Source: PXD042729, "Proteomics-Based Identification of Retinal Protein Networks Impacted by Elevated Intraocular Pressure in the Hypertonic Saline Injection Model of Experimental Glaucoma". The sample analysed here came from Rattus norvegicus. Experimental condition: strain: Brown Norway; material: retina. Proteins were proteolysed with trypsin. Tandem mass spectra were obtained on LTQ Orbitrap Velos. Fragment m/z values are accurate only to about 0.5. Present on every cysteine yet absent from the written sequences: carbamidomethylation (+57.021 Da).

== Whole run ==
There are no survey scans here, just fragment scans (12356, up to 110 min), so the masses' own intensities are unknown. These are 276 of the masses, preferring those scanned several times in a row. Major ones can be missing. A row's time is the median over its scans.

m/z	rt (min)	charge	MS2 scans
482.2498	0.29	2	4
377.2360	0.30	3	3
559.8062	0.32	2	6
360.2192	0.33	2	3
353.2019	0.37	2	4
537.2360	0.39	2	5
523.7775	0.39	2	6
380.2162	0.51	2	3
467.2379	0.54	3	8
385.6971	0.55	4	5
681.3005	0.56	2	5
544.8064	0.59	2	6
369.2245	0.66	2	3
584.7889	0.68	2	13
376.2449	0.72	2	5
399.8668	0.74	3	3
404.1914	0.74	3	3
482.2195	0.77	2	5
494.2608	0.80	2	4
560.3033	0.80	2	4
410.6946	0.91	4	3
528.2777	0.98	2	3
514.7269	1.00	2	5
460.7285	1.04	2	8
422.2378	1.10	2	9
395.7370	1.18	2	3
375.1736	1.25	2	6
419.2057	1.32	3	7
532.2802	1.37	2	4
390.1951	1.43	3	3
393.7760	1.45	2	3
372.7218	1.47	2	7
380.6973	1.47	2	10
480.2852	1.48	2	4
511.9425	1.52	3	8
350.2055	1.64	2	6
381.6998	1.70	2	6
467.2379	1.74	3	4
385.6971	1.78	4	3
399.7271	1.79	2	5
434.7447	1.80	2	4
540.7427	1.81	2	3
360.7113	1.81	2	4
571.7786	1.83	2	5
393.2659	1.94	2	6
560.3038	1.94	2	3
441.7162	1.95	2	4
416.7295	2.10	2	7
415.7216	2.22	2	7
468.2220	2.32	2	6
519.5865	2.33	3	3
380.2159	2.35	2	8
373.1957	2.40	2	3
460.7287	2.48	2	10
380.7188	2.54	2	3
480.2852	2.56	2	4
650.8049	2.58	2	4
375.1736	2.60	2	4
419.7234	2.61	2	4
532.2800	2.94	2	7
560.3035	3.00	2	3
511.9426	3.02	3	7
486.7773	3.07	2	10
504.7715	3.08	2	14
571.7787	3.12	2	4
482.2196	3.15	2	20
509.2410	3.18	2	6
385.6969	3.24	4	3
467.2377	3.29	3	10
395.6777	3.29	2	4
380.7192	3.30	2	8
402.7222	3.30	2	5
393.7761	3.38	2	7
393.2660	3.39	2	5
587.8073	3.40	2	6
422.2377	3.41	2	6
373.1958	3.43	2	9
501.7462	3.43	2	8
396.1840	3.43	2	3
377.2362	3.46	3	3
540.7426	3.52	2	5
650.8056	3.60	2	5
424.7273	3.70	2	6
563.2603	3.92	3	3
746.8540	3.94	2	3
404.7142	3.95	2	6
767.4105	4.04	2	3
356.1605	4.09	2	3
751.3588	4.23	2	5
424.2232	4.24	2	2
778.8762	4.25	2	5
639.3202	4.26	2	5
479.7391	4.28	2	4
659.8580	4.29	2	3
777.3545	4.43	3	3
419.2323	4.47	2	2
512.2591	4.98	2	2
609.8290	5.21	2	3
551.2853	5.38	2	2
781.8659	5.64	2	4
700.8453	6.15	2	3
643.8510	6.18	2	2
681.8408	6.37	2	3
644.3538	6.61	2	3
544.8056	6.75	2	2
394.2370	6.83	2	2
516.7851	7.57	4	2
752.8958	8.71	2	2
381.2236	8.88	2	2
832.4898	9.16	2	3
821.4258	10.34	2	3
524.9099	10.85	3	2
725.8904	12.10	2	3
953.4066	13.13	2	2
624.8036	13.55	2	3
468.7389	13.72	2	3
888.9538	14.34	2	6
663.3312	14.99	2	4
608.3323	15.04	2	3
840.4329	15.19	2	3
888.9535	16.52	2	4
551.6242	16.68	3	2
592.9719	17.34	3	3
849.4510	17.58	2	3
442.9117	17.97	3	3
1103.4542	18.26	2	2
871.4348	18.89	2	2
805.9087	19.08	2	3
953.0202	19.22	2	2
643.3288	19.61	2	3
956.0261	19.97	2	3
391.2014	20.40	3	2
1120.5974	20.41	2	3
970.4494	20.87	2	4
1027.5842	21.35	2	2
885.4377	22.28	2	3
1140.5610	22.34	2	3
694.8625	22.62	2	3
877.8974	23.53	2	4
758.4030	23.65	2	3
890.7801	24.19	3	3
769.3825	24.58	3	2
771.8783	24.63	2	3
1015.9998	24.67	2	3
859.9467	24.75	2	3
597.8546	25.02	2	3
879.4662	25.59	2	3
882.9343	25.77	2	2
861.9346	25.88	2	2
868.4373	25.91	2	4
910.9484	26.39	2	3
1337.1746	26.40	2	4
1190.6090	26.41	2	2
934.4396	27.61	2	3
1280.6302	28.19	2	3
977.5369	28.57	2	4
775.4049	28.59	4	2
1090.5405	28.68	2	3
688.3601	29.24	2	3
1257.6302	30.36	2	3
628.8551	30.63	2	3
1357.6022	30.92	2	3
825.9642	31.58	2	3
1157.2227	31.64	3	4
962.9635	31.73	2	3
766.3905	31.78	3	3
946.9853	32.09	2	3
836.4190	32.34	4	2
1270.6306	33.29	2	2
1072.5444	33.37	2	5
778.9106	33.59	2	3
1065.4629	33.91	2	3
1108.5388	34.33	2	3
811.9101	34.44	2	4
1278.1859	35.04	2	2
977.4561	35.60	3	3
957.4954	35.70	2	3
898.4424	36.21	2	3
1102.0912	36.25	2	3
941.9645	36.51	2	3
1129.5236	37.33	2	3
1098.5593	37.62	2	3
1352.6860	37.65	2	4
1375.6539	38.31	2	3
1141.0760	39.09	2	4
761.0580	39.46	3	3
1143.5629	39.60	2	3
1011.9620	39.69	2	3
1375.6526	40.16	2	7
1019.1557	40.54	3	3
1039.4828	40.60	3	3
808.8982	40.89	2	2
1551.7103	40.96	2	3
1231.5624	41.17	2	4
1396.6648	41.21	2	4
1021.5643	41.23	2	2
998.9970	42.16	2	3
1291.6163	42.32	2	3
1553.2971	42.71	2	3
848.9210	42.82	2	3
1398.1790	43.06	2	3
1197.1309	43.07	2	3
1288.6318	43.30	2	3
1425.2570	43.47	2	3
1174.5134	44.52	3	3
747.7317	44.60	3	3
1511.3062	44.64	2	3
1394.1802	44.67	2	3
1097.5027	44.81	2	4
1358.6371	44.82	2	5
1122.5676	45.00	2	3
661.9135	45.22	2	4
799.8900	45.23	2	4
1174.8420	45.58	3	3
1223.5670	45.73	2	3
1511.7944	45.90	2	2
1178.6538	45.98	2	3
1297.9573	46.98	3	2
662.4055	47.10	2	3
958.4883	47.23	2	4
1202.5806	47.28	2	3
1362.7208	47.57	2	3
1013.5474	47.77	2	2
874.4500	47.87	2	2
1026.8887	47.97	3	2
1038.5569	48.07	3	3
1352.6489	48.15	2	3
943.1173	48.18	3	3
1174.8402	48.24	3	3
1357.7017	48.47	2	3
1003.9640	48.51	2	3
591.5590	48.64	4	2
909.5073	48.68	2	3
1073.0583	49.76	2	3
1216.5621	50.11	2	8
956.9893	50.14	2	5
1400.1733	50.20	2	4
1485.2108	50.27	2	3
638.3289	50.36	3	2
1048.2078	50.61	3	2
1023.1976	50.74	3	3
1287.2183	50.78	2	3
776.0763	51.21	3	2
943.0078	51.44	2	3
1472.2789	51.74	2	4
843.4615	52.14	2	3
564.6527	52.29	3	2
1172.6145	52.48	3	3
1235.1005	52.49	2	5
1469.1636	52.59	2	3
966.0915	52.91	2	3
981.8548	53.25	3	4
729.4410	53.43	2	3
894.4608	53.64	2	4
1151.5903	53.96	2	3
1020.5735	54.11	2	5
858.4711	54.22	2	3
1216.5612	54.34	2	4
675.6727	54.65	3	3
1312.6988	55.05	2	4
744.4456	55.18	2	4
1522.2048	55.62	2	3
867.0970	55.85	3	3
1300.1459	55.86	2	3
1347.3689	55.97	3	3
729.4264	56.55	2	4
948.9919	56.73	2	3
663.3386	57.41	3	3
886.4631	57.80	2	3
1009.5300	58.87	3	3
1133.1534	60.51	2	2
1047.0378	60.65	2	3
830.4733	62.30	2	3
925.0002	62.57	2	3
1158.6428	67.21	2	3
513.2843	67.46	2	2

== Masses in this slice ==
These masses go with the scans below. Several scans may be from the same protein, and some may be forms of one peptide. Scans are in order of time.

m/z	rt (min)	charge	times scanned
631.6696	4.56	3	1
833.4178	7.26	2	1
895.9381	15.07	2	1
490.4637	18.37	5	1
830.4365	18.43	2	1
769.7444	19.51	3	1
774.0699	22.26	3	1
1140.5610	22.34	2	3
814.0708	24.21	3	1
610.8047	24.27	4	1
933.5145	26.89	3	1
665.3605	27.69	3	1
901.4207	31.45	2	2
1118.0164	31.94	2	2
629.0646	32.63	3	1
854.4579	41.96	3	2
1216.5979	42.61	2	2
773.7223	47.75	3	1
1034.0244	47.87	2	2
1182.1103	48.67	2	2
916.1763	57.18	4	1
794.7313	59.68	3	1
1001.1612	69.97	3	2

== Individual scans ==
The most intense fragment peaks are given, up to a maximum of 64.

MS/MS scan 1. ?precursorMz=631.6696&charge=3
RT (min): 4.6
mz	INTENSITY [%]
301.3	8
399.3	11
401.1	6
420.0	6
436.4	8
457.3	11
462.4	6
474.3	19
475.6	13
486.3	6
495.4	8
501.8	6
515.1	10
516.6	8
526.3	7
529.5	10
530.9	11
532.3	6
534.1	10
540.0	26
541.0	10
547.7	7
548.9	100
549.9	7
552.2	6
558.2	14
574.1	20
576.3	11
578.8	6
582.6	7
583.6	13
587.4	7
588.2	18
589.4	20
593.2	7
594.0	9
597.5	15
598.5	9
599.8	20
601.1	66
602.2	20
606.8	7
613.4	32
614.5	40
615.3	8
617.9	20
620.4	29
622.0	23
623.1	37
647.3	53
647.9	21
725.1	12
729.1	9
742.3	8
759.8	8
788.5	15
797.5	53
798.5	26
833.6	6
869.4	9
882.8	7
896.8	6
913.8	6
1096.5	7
Match: VKKGGGGTGPGAEPVPGASNR - 90%
Peak identities: {"y6^2": 301.3, "y8^2": 399.3, "y5-H2O": 486.3, "b13-H2O^2": 540.0, "b13^2": 548.9, "y12^2": 576.3, "b14^2": 597.5, "y6": 601.1, "y6 13C": 602.2, "b15^2": 647.3, "b9": 742.3, "y8": 797.5, "y8 13C": 798.5, "y19^2": 833.6, "b13": 1096.5}

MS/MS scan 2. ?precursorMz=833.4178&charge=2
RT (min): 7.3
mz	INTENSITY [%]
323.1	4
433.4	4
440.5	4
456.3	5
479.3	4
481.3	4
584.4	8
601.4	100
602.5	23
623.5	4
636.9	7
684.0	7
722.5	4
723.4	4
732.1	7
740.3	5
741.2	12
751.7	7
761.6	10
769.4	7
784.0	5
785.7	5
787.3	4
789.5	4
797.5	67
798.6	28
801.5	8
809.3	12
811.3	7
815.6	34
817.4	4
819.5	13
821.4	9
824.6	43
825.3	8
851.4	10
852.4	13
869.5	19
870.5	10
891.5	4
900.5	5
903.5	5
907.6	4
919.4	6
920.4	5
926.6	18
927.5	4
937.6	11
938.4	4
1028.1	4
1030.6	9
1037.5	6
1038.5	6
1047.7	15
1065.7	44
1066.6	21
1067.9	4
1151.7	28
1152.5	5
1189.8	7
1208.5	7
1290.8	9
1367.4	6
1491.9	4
Against scan 1, this peptide measures about 227.17 Da lighter. Shared peaks include scan 1's y6 and y8. Moved by the same mass: scan 1's b13 to 869.5 (b11 here).
Match: KGGGGTGPGAEPVPGASNR - 99%
Peak identities: {"a8 or y6-NH3": 584.4, "y6": 601.4, "y6 13C": 602.5, "y15^2": 684.0, "b10-H2O": 722.5, "b10": 740.3, "y17^2": 741.2, "y18^2": 769.4, "y8": 797.5, "y8 13C": 798.6, "precursor-H2O^2": 824.6, "b11-H2O": 851.4, "b11-NH3": 852.4, "b11": 869.5, "b11 13C": 870.5, "y9": 926.6, "y9 13C": 927.5, "b13-H2O": 1047.7, "b13": 1065.7, "b13 13C": 1066.6, "y12": 1151.7, "y12 13C": 1152.5, "b16": 1290.8, "b18": 1491.9}

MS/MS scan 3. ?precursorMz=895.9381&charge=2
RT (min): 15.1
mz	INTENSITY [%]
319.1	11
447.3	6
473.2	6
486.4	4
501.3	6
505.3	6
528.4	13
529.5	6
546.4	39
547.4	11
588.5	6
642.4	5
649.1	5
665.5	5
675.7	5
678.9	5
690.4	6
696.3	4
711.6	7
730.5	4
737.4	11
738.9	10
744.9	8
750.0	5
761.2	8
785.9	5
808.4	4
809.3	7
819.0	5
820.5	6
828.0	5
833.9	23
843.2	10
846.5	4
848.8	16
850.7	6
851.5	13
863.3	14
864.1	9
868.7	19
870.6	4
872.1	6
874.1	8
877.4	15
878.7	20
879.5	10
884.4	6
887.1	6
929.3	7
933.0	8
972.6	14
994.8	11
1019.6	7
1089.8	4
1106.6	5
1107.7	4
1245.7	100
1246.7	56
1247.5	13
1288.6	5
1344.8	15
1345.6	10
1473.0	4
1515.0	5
Match: SACKVPAQESLDVSGSR - 99%
Peak identities: {"b3 or y3": 319.1, "b4": 447.3, "y5": 505.3, "b5-H2O": 528.4, "b5": 546.4, "b5 13C": 547.4, "y8": 820.5, "precursor-H2O^2": 887.1, "y12": 1245.7, "y12 13C": 1246.7, "y13": 1344.8, "y13 13C": 1345.6}

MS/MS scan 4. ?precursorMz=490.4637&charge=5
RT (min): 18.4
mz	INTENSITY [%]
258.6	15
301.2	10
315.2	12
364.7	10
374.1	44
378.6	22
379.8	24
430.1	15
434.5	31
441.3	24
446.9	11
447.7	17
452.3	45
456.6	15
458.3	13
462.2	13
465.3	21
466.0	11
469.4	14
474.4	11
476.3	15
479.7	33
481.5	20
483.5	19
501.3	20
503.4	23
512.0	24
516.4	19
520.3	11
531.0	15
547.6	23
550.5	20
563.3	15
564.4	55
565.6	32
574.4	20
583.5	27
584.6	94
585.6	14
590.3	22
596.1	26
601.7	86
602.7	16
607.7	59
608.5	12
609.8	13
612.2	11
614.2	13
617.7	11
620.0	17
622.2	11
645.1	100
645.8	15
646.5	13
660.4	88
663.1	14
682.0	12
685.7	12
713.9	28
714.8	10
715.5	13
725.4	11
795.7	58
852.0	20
Match: IHHGAIEDKQPEAYLTAADLKK - 99%
Peak identities: {"b6^2": 315.2, "b7^2": 379.8, "b9^2": 501.3, "y4": 503.4, "b5": 516.4, "y15^3": 564.4, "y5": 574.4, "y16^3": 607.7, "y11^2": 612.2, "y17^3 or y6": 645.1, "y12^2": 660.4, "b13^2": 713.9, "b14^2": 795.7, "b15^2": 852.0}

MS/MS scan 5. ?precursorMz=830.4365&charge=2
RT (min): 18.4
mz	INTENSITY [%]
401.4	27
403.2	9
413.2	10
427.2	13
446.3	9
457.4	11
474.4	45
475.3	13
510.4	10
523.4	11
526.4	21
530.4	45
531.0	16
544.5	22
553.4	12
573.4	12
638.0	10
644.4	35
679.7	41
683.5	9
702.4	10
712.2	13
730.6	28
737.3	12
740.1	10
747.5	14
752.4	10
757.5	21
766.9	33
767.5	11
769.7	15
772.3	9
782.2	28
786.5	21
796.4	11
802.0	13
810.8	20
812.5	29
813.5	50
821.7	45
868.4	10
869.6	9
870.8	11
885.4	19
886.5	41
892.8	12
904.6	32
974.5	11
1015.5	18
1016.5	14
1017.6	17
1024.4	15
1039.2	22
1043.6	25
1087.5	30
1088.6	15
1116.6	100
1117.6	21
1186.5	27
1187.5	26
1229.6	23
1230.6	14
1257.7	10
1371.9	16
Match: SNTKLTEELAVANNR - 99%
Peak identities: {"y3": 403.2, "b4-H2O": 413.2, "y4": 474.4, "y4 13C": 475.3, "b5-H2O": 526.4, "b5 or b10^2": 544.5, "y5": 573.4, "y6": 644.4, "y12^2": 679.7, "y7": 757.5, "precursor-H2O^2": 821.7, "b8-H2O": 885.4, "y8": 886.5, "y9": 1015.5, "b10": 1087.5, "b10 13C": 1088.6, "y10": 1116.6, "y10 13C": 1117.6, "b11": 1186.5, "y11": 1229.6, "y11 13C": 1230.6, "b12": 1257.7}

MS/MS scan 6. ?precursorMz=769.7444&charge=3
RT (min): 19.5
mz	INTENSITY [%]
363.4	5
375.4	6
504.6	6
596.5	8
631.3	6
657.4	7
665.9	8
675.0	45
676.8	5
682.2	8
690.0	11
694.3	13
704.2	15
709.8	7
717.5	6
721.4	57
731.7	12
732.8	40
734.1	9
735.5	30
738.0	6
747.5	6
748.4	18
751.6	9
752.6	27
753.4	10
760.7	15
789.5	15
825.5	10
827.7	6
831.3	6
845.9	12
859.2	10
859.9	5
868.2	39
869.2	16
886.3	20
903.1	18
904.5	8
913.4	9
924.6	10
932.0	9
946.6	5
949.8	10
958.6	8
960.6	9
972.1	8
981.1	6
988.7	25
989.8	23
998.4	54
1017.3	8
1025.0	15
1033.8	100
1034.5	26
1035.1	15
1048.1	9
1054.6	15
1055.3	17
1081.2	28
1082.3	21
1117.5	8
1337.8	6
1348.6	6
Match: IKAFLSSPDHLN[+0.9840]RPINGNGKQ - 55%; IKAFLSSPDHLNRPIN[+0.9840]GNGKQ - 25%; IKAFLSSPDHLNRPINGN[+0.9840]GKQ - 10%
The doubt is over which residue is modified.
Peak identities under the best match: {"y18^3 or y12-H2O^2": 665.9, "y12^2": 675.0, "b20^3": 721.4, "y13^2": 732.8, "b7": 747.5, "b14^2": 789.5, "b15^2": 845.9, "y16^2": 868.2, "b16^2": 903.1, "y17^2": 924.6, "b18^2": 988.7, "y18^2": 998.4, "b19^2": 1017.3, "y19^2": 1033.8, "b20^2": 1081.2, "y12": 1348.6}

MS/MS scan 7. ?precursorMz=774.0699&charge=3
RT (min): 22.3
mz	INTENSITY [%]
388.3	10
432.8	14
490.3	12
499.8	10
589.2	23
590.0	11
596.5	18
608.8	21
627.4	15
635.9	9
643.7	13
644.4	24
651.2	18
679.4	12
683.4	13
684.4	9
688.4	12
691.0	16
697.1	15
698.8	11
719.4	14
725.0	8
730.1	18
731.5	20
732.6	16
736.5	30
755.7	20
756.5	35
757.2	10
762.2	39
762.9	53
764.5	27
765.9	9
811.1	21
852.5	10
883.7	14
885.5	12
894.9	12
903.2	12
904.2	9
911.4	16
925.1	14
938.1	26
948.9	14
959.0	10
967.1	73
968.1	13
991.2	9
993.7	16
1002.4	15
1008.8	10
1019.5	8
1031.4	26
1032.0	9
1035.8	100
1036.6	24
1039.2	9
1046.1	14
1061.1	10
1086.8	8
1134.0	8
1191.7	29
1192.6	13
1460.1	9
Match: IHHGAIEDKQPEAYLTAADLK - 90%
Peak identities: {"b3": 388.3, "y19^3": 691.0, "y7": 731.5, "y20^3": 736.5, "y16^2": 903.2, "b17^2": 938.1, "y18^2": 967.1, "b19^2": 1031.4, "y19^2": 1035.8, "y11": 1191.7, "y11 13C": 1192.6}

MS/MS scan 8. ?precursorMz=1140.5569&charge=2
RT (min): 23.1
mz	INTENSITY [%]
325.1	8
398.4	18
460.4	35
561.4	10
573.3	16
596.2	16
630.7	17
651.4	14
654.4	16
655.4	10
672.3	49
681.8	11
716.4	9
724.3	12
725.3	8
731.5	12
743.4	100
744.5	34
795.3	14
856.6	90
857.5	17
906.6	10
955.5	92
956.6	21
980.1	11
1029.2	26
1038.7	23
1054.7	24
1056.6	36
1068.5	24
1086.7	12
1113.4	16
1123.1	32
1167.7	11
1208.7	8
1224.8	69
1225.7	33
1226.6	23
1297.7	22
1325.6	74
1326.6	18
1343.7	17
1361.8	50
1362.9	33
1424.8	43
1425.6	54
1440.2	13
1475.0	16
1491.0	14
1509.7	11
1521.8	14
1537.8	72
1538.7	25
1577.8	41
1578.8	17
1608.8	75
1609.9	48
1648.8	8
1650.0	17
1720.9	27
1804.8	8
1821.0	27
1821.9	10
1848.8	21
Match: SGCQQAASEHGLVVIAPDTSPR - 99%
Peak identities: {"y4": 460.4, "b5": 561.4, "y6": 672.3, "y13^2": 681.8, "y7": 743.4, "y7 13C": 744.5, "y8": 856.6, "y8 13C": 857.5, "y9": 955.5, "y9 13C": 956.6, "y10": 1054.7, "b10": 1056.6, "y20^2": 1068.5, "b11": 1113.4, "y11": 1167.7, "b12-H2O": 1208.7, "y12": 1224.8, "y12 13C": 1225.7, "b13": 1325.6, "b13 13C": 1326.6, "y13-H2O": 1343.7, "y13": 1361.8, "y13 13C": 1362.9, "b14": 1424.8, "y14": 1491.0, "b15": 1537.8, "b15 13C": 1538.7, "y15": 1577.8, "y15 13C": 1578.8, "b16": 1608.8, "b16 13C": 1609.9, "y16": 1648.8, "b18": 1821.0, "b18 13C": 1821.9}

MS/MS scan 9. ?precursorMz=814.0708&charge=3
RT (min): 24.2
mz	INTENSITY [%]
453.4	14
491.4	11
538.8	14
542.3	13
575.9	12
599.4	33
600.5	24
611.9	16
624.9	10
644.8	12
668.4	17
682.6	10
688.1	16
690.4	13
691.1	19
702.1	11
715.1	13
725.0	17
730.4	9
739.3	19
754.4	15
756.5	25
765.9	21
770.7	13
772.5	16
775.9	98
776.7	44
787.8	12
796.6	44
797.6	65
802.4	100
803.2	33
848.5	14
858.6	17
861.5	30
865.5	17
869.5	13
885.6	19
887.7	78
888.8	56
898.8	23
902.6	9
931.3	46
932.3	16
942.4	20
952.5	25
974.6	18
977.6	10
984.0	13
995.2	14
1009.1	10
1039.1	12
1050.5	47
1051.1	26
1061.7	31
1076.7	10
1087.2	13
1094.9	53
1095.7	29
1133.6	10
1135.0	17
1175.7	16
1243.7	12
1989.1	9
Match: DHAESKGPESDLLSLDSNKIER - 90%
Peak identities: {"b4": 453.4, "b12-H2O^2": 624.9, "y11^2": 644.8, "b6": 668.4, "b13^2": 690.4, "y12^2": 702.1, "y20^3": 730.4, "y21^3": 775.9, "y15^2": 858.6, "y7": 861.5, "y8": 974.6, "y9": 1061.7, "y20^2": 1094.9, "b21^2": 1133.6}

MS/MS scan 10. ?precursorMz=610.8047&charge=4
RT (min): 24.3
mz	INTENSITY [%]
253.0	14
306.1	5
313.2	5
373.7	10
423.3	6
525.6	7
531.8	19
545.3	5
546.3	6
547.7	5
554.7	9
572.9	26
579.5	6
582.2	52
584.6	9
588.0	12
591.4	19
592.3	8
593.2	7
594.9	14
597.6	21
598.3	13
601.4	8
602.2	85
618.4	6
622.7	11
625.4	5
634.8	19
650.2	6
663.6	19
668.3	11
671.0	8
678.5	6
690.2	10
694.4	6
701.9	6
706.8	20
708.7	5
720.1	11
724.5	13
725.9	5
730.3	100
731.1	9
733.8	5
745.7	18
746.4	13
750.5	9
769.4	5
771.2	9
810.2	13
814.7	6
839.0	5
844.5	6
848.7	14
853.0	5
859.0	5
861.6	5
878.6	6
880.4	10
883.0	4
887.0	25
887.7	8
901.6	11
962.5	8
The same neutral mass as scan 9, in a different charge state and at about the same time. Shared peaks include that scan's b6, b13^2, y7, y12^2 and y20^3.
Match: DHAESKGPESDLLSLDSNKIER - 99%
Peak identities: {"b2": 253.0, "b3-H2O": 306.1, "y6^2": 373.7, "y4": 545.3, "y15^3": 572.9, "y10^2": 588.0, "b17^3": 594.9, "b6-H2O": 650.2, "y18^3": 663.6, "b6": 668.3, "b13^2": 690.2, "y12^2": 701.9, "y20^3": 730.3, "b14^2": 733.8, "y13^2": 745.7, "y6": 746.4, "y14^2": 810.2, "y7-NH3": 844.5, "y7": 861.6, "y16^2": 887.0}

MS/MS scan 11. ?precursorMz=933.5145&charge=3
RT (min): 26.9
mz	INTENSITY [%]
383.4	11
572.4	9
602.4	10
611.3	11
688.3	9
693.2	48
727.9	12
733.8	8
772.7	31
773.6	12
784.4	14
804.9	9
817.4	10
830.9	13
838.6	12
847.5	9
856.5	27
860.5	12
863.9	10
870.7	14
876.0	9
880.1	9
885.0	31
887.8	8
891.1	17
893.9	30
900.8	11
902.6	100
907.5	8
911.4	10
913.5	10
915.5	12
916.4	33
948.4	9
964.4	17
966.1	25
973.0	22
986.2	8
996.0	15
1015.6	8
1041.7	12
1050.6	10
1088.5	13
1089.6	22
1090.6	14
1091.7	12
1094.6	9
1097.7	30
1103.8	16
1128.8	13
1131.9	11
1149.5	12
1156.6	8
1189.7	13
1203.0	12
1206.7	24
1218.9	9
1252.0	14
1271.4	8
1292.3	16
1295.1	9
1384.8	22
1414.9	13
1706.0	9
Match: ILRPGGCLFLKEPVETTGVNNDKIK - 90%
Peak identities: {"b3": 383.4, "b12^2": 693.2, "y14^2": 772.7, "b24^3": 885.0, "y8": 887.8, "y10": 1089.6, "y10 13C": 1090.6, "y20^2": 1131.9, "y11": 1218.9, "b12": 1384.8, "y13": 1414.9}

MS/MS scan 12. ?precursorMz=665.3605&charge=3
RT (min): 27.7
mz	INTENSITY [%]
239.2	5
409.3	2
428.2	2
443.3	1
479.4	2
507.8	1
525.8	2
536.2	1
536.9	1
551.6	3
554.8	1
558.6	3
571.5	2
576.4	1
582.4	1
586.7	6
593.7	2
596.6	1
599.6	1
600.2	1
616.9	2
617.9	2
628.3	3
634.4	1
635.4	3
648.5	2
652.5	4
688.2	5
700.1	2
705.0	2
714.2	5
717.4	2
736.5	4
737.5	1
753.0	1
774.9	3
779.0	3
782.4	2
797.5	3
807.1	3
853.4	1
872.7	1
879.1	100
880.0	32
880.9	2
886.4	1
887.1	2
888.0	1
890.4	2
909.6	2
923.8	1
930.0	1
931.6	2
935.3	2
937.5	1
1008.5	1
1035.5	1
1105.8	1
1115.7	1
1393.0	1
Match: AARESLRCGTTGVVTFIR - 75%
Peak identities: {"b6": 628.3, "y5": 635.4, "y6-NH3": 717.4, "y14-H2O^2": 774.9}

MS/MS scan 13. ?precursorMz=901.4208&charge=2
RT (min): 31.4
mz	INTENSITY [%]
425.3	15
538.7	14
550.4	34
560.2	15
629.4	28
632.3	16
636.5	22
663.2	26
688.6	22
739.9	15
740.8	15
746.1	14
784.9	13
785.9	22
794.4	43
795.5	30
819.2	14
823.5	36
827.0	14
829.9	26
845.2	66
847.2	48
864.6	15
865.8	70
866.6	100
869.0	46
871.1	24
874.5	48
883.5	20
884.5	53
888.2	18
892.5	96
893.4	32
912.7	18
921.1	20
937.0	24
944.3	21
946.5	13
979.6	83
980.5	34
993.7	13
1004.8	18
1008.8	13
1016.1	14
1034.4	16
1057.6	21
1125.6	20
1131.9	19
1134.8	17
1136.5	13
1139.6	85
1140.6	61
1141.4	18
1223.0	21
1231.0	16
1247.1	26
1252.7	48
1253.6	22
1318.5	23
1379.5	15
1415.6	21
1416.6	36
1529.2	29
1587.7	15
Match: ITGDYLCSPEENIYK - 99%
Peak identities: {"b5": 550.4, "y13^2": 794.4, "y6": 795.5, "b7": 823.5, "y14^2": 845.2, "y8": 979.6, "y8 13C": 980.5, "b10": 1136.5, "y9": 1139.6, "y9 13C": 1140.6, "y10": 1252.7, "y10 13C": 1253.6, "b12": 1379.5, "y11": 1415.6, "y13": 1587.7}

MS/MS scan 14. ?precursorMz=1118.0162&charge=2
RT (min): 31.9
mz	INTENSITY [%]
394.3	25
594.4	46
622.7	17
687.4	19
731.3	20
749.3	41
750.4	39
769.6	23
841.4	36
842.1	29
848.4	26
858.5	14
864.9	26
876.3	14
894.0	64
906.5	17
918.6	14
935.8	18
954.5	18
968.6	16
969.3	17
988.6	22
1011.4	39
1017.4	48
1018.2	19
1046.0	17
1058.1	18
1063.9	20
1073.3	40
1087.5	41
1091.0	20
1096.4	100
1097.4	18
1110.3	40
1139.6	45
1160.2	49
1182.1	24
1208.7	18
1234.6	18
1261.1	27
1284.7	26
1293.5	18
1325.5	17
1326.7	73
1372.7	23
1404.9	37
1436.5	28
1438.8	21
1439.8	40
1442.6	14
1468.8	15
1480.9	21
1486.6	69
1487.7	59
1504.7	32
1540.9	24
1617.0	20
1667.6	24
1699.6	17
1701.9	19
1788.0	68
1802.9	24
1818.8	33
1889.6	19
Match: TTVFSCTLGEKFDETTADGR - 90%
Peak identities: {"y7-H2O": 731.3, "y7": 749.3, "y16^2": 894.0, "y9": 1011.4, "y18^2": 1017.4, "b10": 1096.4, "b10 13C": 1097.4, "y10": 1139.6, "y12": 1325.5, "y13": 1438.8, "b13": 1486.6, "b13 13C": 1487.7, "y15": 1699.6}

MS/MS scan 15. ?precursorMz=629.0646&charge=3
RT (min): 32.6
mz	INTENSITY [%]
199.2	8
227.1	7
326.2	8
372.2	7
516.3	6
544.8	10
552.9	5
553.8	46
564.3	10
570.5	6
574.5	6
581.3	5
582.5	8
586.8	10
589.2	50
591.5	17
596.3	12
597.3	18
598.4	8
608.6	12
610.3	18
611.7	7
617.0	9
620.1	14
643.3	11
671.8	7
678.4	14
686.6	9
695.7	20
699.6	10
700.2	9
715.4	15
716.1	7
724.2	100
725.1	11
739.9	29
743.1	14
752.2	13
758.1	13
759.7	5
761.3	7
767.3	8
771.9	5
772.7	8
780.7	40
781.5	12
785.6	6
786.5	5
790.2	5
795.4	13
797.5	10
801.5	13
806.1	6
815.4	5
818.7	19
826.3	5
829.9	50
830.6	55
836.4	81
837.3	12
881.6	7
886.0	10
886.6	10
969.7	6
Match: IIVLGLLPRGEKPNPLR - 90%
Peak identities: {"a2": 199.2, "b2": 227.1, "b3": 326.2, "y15^3": 553.8, "y10^2": 582.5, "y16^3 or b6-H2O": 591.5, "y5": 596.3, "y12-H2O^2": 686.6, "y12^2": 695.7, "y13^2": 724.2, "y14^2": 780.7, "b8-H2O": 801.5, "y15^2": 829.9, "y7-NH3": 836.4, "y7-NH3 13C": 837.3, "y16^2": 886.6}

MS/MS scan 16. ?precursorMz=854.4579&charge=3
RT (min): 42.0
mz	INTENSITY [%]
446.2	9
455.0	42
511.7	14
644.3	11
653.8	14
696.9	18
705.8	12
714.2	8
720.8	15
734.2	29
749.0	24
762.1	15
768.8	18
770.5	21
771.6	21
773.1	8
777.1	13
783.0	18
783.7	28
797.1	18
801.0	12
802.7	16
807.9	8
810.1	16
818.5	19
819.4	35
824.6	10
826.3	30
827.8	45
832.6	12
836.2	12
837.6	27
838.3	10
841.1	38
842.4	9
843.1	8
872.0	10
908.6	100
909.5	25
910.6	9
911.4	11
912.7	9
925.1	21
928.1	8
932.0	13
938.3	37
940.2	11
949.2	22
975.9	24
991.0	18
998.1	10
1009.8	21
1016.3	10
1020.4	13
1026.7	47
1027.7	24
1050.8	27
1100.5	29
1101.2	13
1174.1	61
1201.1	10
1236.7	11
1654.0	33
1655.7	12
Match: TNFFGTQDVCKELLPIIKPQGR - 90%
Peak identities: {"y8^2": 455.0, "b12^2": 714.2, "b13-H2O^2": 762.1, "y20^3": 783.0, "b14-H2O^2": 818.5, "y14^2": 826.3, "b14^2": 827.8, "y8": 908.6, "y8 13C": 909.5, "b8": 911.4, "y17^2": 998.1, "y18^2": 1026.7, "y19^2": 1100.5, "y20^2": 1174.1, "b14": 1654.0}

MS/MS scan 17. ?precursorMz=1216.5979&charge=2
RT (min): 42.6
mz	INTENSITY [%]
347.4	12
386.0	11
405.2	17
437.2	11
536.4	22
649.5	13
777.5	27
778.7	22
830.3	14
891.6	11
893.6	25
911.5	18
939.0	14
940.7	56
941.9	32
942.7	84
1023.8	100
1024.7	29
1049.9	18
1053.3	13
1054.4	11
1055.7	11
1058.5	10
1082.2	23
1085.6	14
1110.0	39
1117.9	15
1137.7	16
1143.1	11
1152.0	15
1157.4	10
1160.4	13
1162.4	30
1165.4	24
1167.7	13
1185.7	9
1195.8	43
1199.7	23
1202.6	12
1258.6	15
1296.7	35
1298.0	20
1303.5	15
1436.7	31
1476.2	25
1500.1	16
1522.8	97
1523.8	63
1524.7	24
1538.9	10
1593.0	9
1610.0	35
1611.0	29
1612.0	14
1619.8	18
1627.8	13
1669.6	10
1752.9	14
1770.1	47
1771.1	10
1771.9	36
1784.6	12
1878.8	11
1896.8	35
Compared with scan 13, this peptide measures about 630.35 Da heavier. Moved by the same mass, divided by the ion's charge: scan 13's y8 to 1610.0 (y13 here), y9 to 1770.1 (y14 here), y13^2 to 1110.0 (y18^2 here), y14^2 to 1160.4 (y19^2 here).
Match: ITGDYLCSPEENIYKIDFVR - 99%
Peak identities: {"y4": 536.4, "y5": 649.5, "y6": 777.5, "y7": 940.7, "y16^2": 1023.8, "y18^2": 1110.0, "y19^2": 1160.4, "y9": 1167.7, "y10": 1296.7, "y12": 1522.8, "y12 13C": 1523.8, "y13": 1610.0, "y13 13C": 1611.0, "a14": 1627.8, "y14-NH3": 1752.9, "y14": 1770.1, "y14 13C": 1771.1, "b16": 1896.8}

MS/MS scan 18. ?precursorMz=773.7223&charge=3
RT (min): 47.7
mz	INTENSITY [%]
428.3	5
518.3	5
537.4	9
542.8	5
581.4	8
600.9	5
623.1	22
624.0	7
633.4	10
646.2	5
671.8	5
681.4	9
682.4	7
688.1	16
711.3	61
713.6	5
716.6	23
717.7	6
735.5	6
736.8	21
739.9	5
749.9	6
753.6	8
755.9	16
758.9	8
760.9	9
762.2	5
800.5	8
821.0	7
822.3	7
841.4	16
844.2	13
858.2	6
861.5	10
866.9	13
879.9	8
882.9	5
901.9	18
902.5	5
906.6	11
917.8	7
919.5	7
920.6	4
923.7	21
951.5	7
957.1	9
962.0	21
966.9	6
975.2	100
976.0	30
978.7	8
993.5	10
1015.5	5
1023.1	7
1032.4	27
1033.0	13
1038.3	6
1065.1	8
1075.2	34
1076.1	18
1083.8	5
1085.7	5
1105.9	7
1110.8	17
Match: VASLFDSNQICDKAFAYLTR - 90%
Peak identities: {"b5": 518.3, "y5 or y10^2": 623.1, "b6": 633.4, "y17^3": 688.1, "b13^2": 739.9, "y13^2": 800.5, "y7": 841.4, "y14^2": 844.2, "y15^2": 901.9, "y8-H2O": 951.5, "y16^2": 975.2, "y18^2": 1075.2, "y19^2": 1110.8}

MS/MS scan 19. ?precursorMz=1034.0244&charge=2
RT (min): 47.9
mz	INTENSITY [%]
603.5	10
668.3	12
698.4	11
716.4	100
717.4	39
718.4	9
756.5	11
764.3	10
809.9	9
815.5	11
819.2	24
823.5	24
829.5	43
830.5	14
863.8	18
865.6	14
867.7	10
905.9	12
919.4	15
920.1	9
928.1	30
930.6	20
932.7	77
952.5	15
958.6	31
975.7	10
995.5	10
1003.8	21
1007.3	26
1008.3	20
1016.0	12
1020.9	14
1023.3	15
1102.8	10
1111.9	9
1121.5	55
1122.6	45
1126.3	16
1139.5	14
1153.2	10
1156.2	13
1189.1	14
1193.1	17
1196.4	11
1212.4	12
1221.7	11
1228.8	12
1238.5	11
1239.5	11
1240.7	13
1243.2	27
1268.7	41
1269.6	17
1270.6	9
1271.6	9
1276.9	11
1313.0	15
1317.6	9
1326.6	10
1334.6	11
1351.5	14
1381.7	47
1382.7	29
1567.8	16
Match: VLEGTWIFYELPSYHGR - 99%
Peak identities: {"b6-H2O": 668.3, "y6": 716.4, "y6 13C": 717.4, "y7": 829.5, "y7 13C": 830.5, "y15^2": 928.1, "y8": 958.6, "y9": 1121.5, "y9 13C": 1122.6, "y10": 1268.7, "y10 13C": 1269.6, "y11": 1381.7, "y11 13C": 1382.7, "y12": 1567.8}

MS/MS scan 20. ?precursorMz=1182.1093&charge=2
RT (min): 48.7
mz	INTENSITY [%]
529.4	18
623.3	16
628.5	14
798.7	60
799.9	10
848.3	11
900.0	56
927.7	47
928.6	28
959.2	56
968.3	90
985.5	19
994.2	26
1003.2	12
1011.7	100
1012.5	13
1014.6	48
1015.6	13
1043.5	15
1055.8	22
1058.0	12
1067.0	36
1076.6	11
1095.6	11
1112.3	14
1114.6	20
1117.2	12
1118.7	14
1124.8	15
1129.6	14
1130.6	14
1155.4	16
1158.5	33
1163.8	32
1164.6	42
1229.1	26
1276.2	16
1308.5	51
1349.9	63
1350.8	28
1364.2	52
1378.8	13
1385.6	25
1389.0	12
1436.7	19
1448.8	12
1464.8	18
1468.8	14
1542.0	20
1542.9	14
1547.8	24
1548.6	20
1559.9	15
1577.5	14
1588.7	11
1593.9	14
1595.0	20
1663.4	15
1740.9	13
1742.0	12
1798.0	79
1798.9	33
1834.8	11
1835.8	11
Match: LVESHGFEDYMKELGVGLALR - 99%
Peak identities: {"y5": 529.4, "b6": 623.3, "y6": 628.5, "y8": 798.7, "y8 13C": 799.9, "y9": 927.7, "y9 13C": 928.6, "y17^2": 968.3, "y18^2": 1011.7, "b9": 1014.6, "b9 13C": 1015.6, "y10": 1055.8, "b11": 1308.5, "y12": 1349.9, "y12 13C": 1350.8, "b12": 1436.7, "y13": 1464.8, "b13-H2O": 1547.8, "b13-H2O 13C": 1548.6, "y14": 1593.9, "y15": 1740.9, "y15 13C": 1742.0, "y16": 1798.0, "y16 13C": 1798.9}

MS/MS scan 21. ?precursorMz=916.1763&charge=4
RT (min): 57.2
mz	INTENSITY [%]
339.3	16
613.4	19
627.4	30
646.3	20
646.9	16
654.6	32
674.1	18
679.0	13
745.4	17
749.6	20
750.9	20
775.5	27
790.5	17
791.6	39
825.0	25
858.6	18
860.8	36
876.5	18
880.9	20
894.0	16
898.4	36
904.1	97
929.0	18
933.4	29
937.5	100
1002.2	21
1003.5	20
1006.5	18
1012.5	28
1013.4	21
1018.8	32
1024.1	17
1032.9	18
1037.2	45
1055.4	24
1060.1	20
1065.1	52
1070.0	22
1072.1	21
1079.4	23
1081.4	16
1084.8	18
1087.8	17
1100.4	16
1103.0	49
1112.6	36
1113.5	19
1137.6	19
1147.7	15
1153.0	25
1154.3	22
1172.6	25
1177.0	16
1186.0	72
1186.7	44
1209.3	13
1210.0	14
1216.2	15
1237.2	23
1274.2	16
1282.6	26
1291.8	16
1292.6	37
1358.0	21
Match: DEDKDKVGN[+0.9840]IEYFGMGGFYGFPLQYYPYYGK - 35%; DEDKDKVGNIEYFGMGGFYGFPLQYYPYYGK at M+1 - 30%
Either deamidation, or the instrument picked a heavier isotope.
Peak identities under the best match: {"y5": 627.4, "y10^2": 646.3, "y6": 790.5, "b17^2": 929.0, "b9 or b18^2": 1002.2, "y8": 1081.4, "b20^2": 1112.6, "b21^2": 1186.0, "y20^2": 1210.0, "y21^2": 1274.2, "y10": 1291.8}

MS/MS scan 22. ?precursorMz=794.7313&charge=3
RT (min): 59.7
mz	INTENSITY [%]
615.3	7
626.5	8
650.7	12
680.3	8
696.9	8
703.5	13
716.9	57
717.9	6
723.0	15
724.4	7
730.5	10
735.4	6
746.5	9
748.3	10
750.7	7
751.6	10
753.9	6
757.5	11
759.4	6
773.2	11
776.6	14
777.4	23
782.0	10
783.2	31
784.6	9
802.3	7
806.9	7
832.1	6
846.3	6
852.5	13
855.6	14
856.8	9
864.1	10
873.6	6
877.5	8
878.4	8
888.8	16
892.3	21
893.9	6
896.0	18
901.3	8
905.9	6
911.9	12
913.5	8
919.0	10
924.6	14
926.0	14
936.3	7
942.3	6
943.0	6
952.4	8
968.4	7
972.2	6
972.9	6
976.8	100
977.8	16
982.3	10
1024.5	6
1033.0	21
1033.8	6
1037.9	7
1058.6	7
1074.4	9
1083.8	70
Match: SETITEEELVGLMNKFVEDAK - 90%
Peak identities: {"y11^2": 626.5, "b13^2": 716.9, "b8-H2O": 901.3, "y16^2": 926.0, "y17^2": 976.8, "y18^2": 1033.0, "y19^2": 1083.8}

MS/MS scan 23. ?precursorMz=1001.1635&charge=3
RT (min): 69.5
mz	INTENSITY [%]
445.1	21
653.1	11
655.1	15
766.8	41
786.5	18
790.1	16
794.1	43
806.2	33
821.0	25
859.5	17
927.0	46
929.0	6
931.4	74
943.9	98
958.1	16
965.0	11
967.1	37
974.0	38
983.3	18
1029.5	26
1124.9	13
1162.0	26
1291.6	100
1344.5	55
Match: unknown

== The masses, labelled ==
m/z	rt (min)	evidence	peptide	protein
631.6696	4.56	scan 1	VKKGGGGTGPGAEPVPGASNR	Unc119
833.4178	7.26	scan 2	KGGGGTGPGAEPVPGASNR	Unc119
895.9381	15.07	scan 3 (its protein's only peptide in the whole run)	SACKVPAQESLDVSGSR	Cdkn1b (rests on one peptide)
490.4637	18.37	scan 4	IHHGAIEDKQPEAYLTAADLKK	Impg1
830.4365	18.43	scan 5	SNTKLTEELAVANNR	Rufy3
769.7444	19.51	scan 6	IKAFLSSPDHLN[+0.9840]RPINGNGKQ (site uncertain)	Gstp1
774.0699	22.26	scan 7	IHHGAIEDKQPEAYLTAADLK	Impg1
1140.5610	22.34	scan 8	SGCQQAASEHGLVVIAPDTSPR	Esd
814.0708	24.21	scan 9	DHAESKGPESDLLSLDSNKIER	Impg1
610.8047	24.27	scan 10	DHAESKGPESDLLSLDSNKIER	Impg1
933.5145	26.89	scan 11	ILRPGGCLFLKEPVETTGVNNDKIK	Ciapin1
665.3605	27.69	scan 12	AARESLRCGTTGVVTFIR (uncertain)	-
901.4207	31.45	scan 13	ITGDYLCSPEENIYK	Unc119
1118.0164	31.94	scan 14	TTVFSCTLGEKFDETTADGR	Fabp5
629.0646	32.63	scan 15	IIVLGLLPRGEKPNPLR	Pafah1b2
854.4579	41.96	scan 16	TNFFGTQDVCKELLPIIKPQGR	Cbr1
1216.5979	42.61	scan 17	ITGDYLCSPEENIYKIDFVR	Unc119
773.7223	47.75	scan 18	VASLFDSNQICDKAFAYLTR	Epm2aip1
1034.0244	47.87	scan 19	VLEGTWIFYELPSYHGR	Crygs
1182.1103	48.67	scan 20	LVESHGFEDYMKELGVGLALR	Fabp5
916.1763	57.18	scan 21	DEDKDKVGN[+0.9840]IEYFGMGGFYGFPLQYYPYYGK (only a guess)	Atp1b1, if the peptide is right
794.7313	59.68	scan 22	SETITEEELVGLMNKFVEDAK	a variant or close relative of Cbr1
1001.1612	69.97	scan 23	unknown	-

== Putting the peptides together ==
- Scans 1, 2, 13 and 17: 4 peptides of Protein unc-119 homolog A (Unc119, Q62885). These scans cover residues 3-23 and 71-90 of its 240 residues.
- Scans 4, 7, 9 and 10: 3 peptides of Interphotoreceptor matrix proteoglycan 1 (Impg1, Q9ET62). These scans cover residues 317-338 and 341-362 of its 798 residues.
- Scans 14 and 20: 2 peptides of Fatty acid-binding protein 5 (Fabp5, P55053). These scans cover residues 13-33 and 62-81 of its 135 residues.
- Scans 16 and 22: 2 peptides of Carbonyl reductase [NADPH] 1 (Cbr1, P47727) or of its close relatives.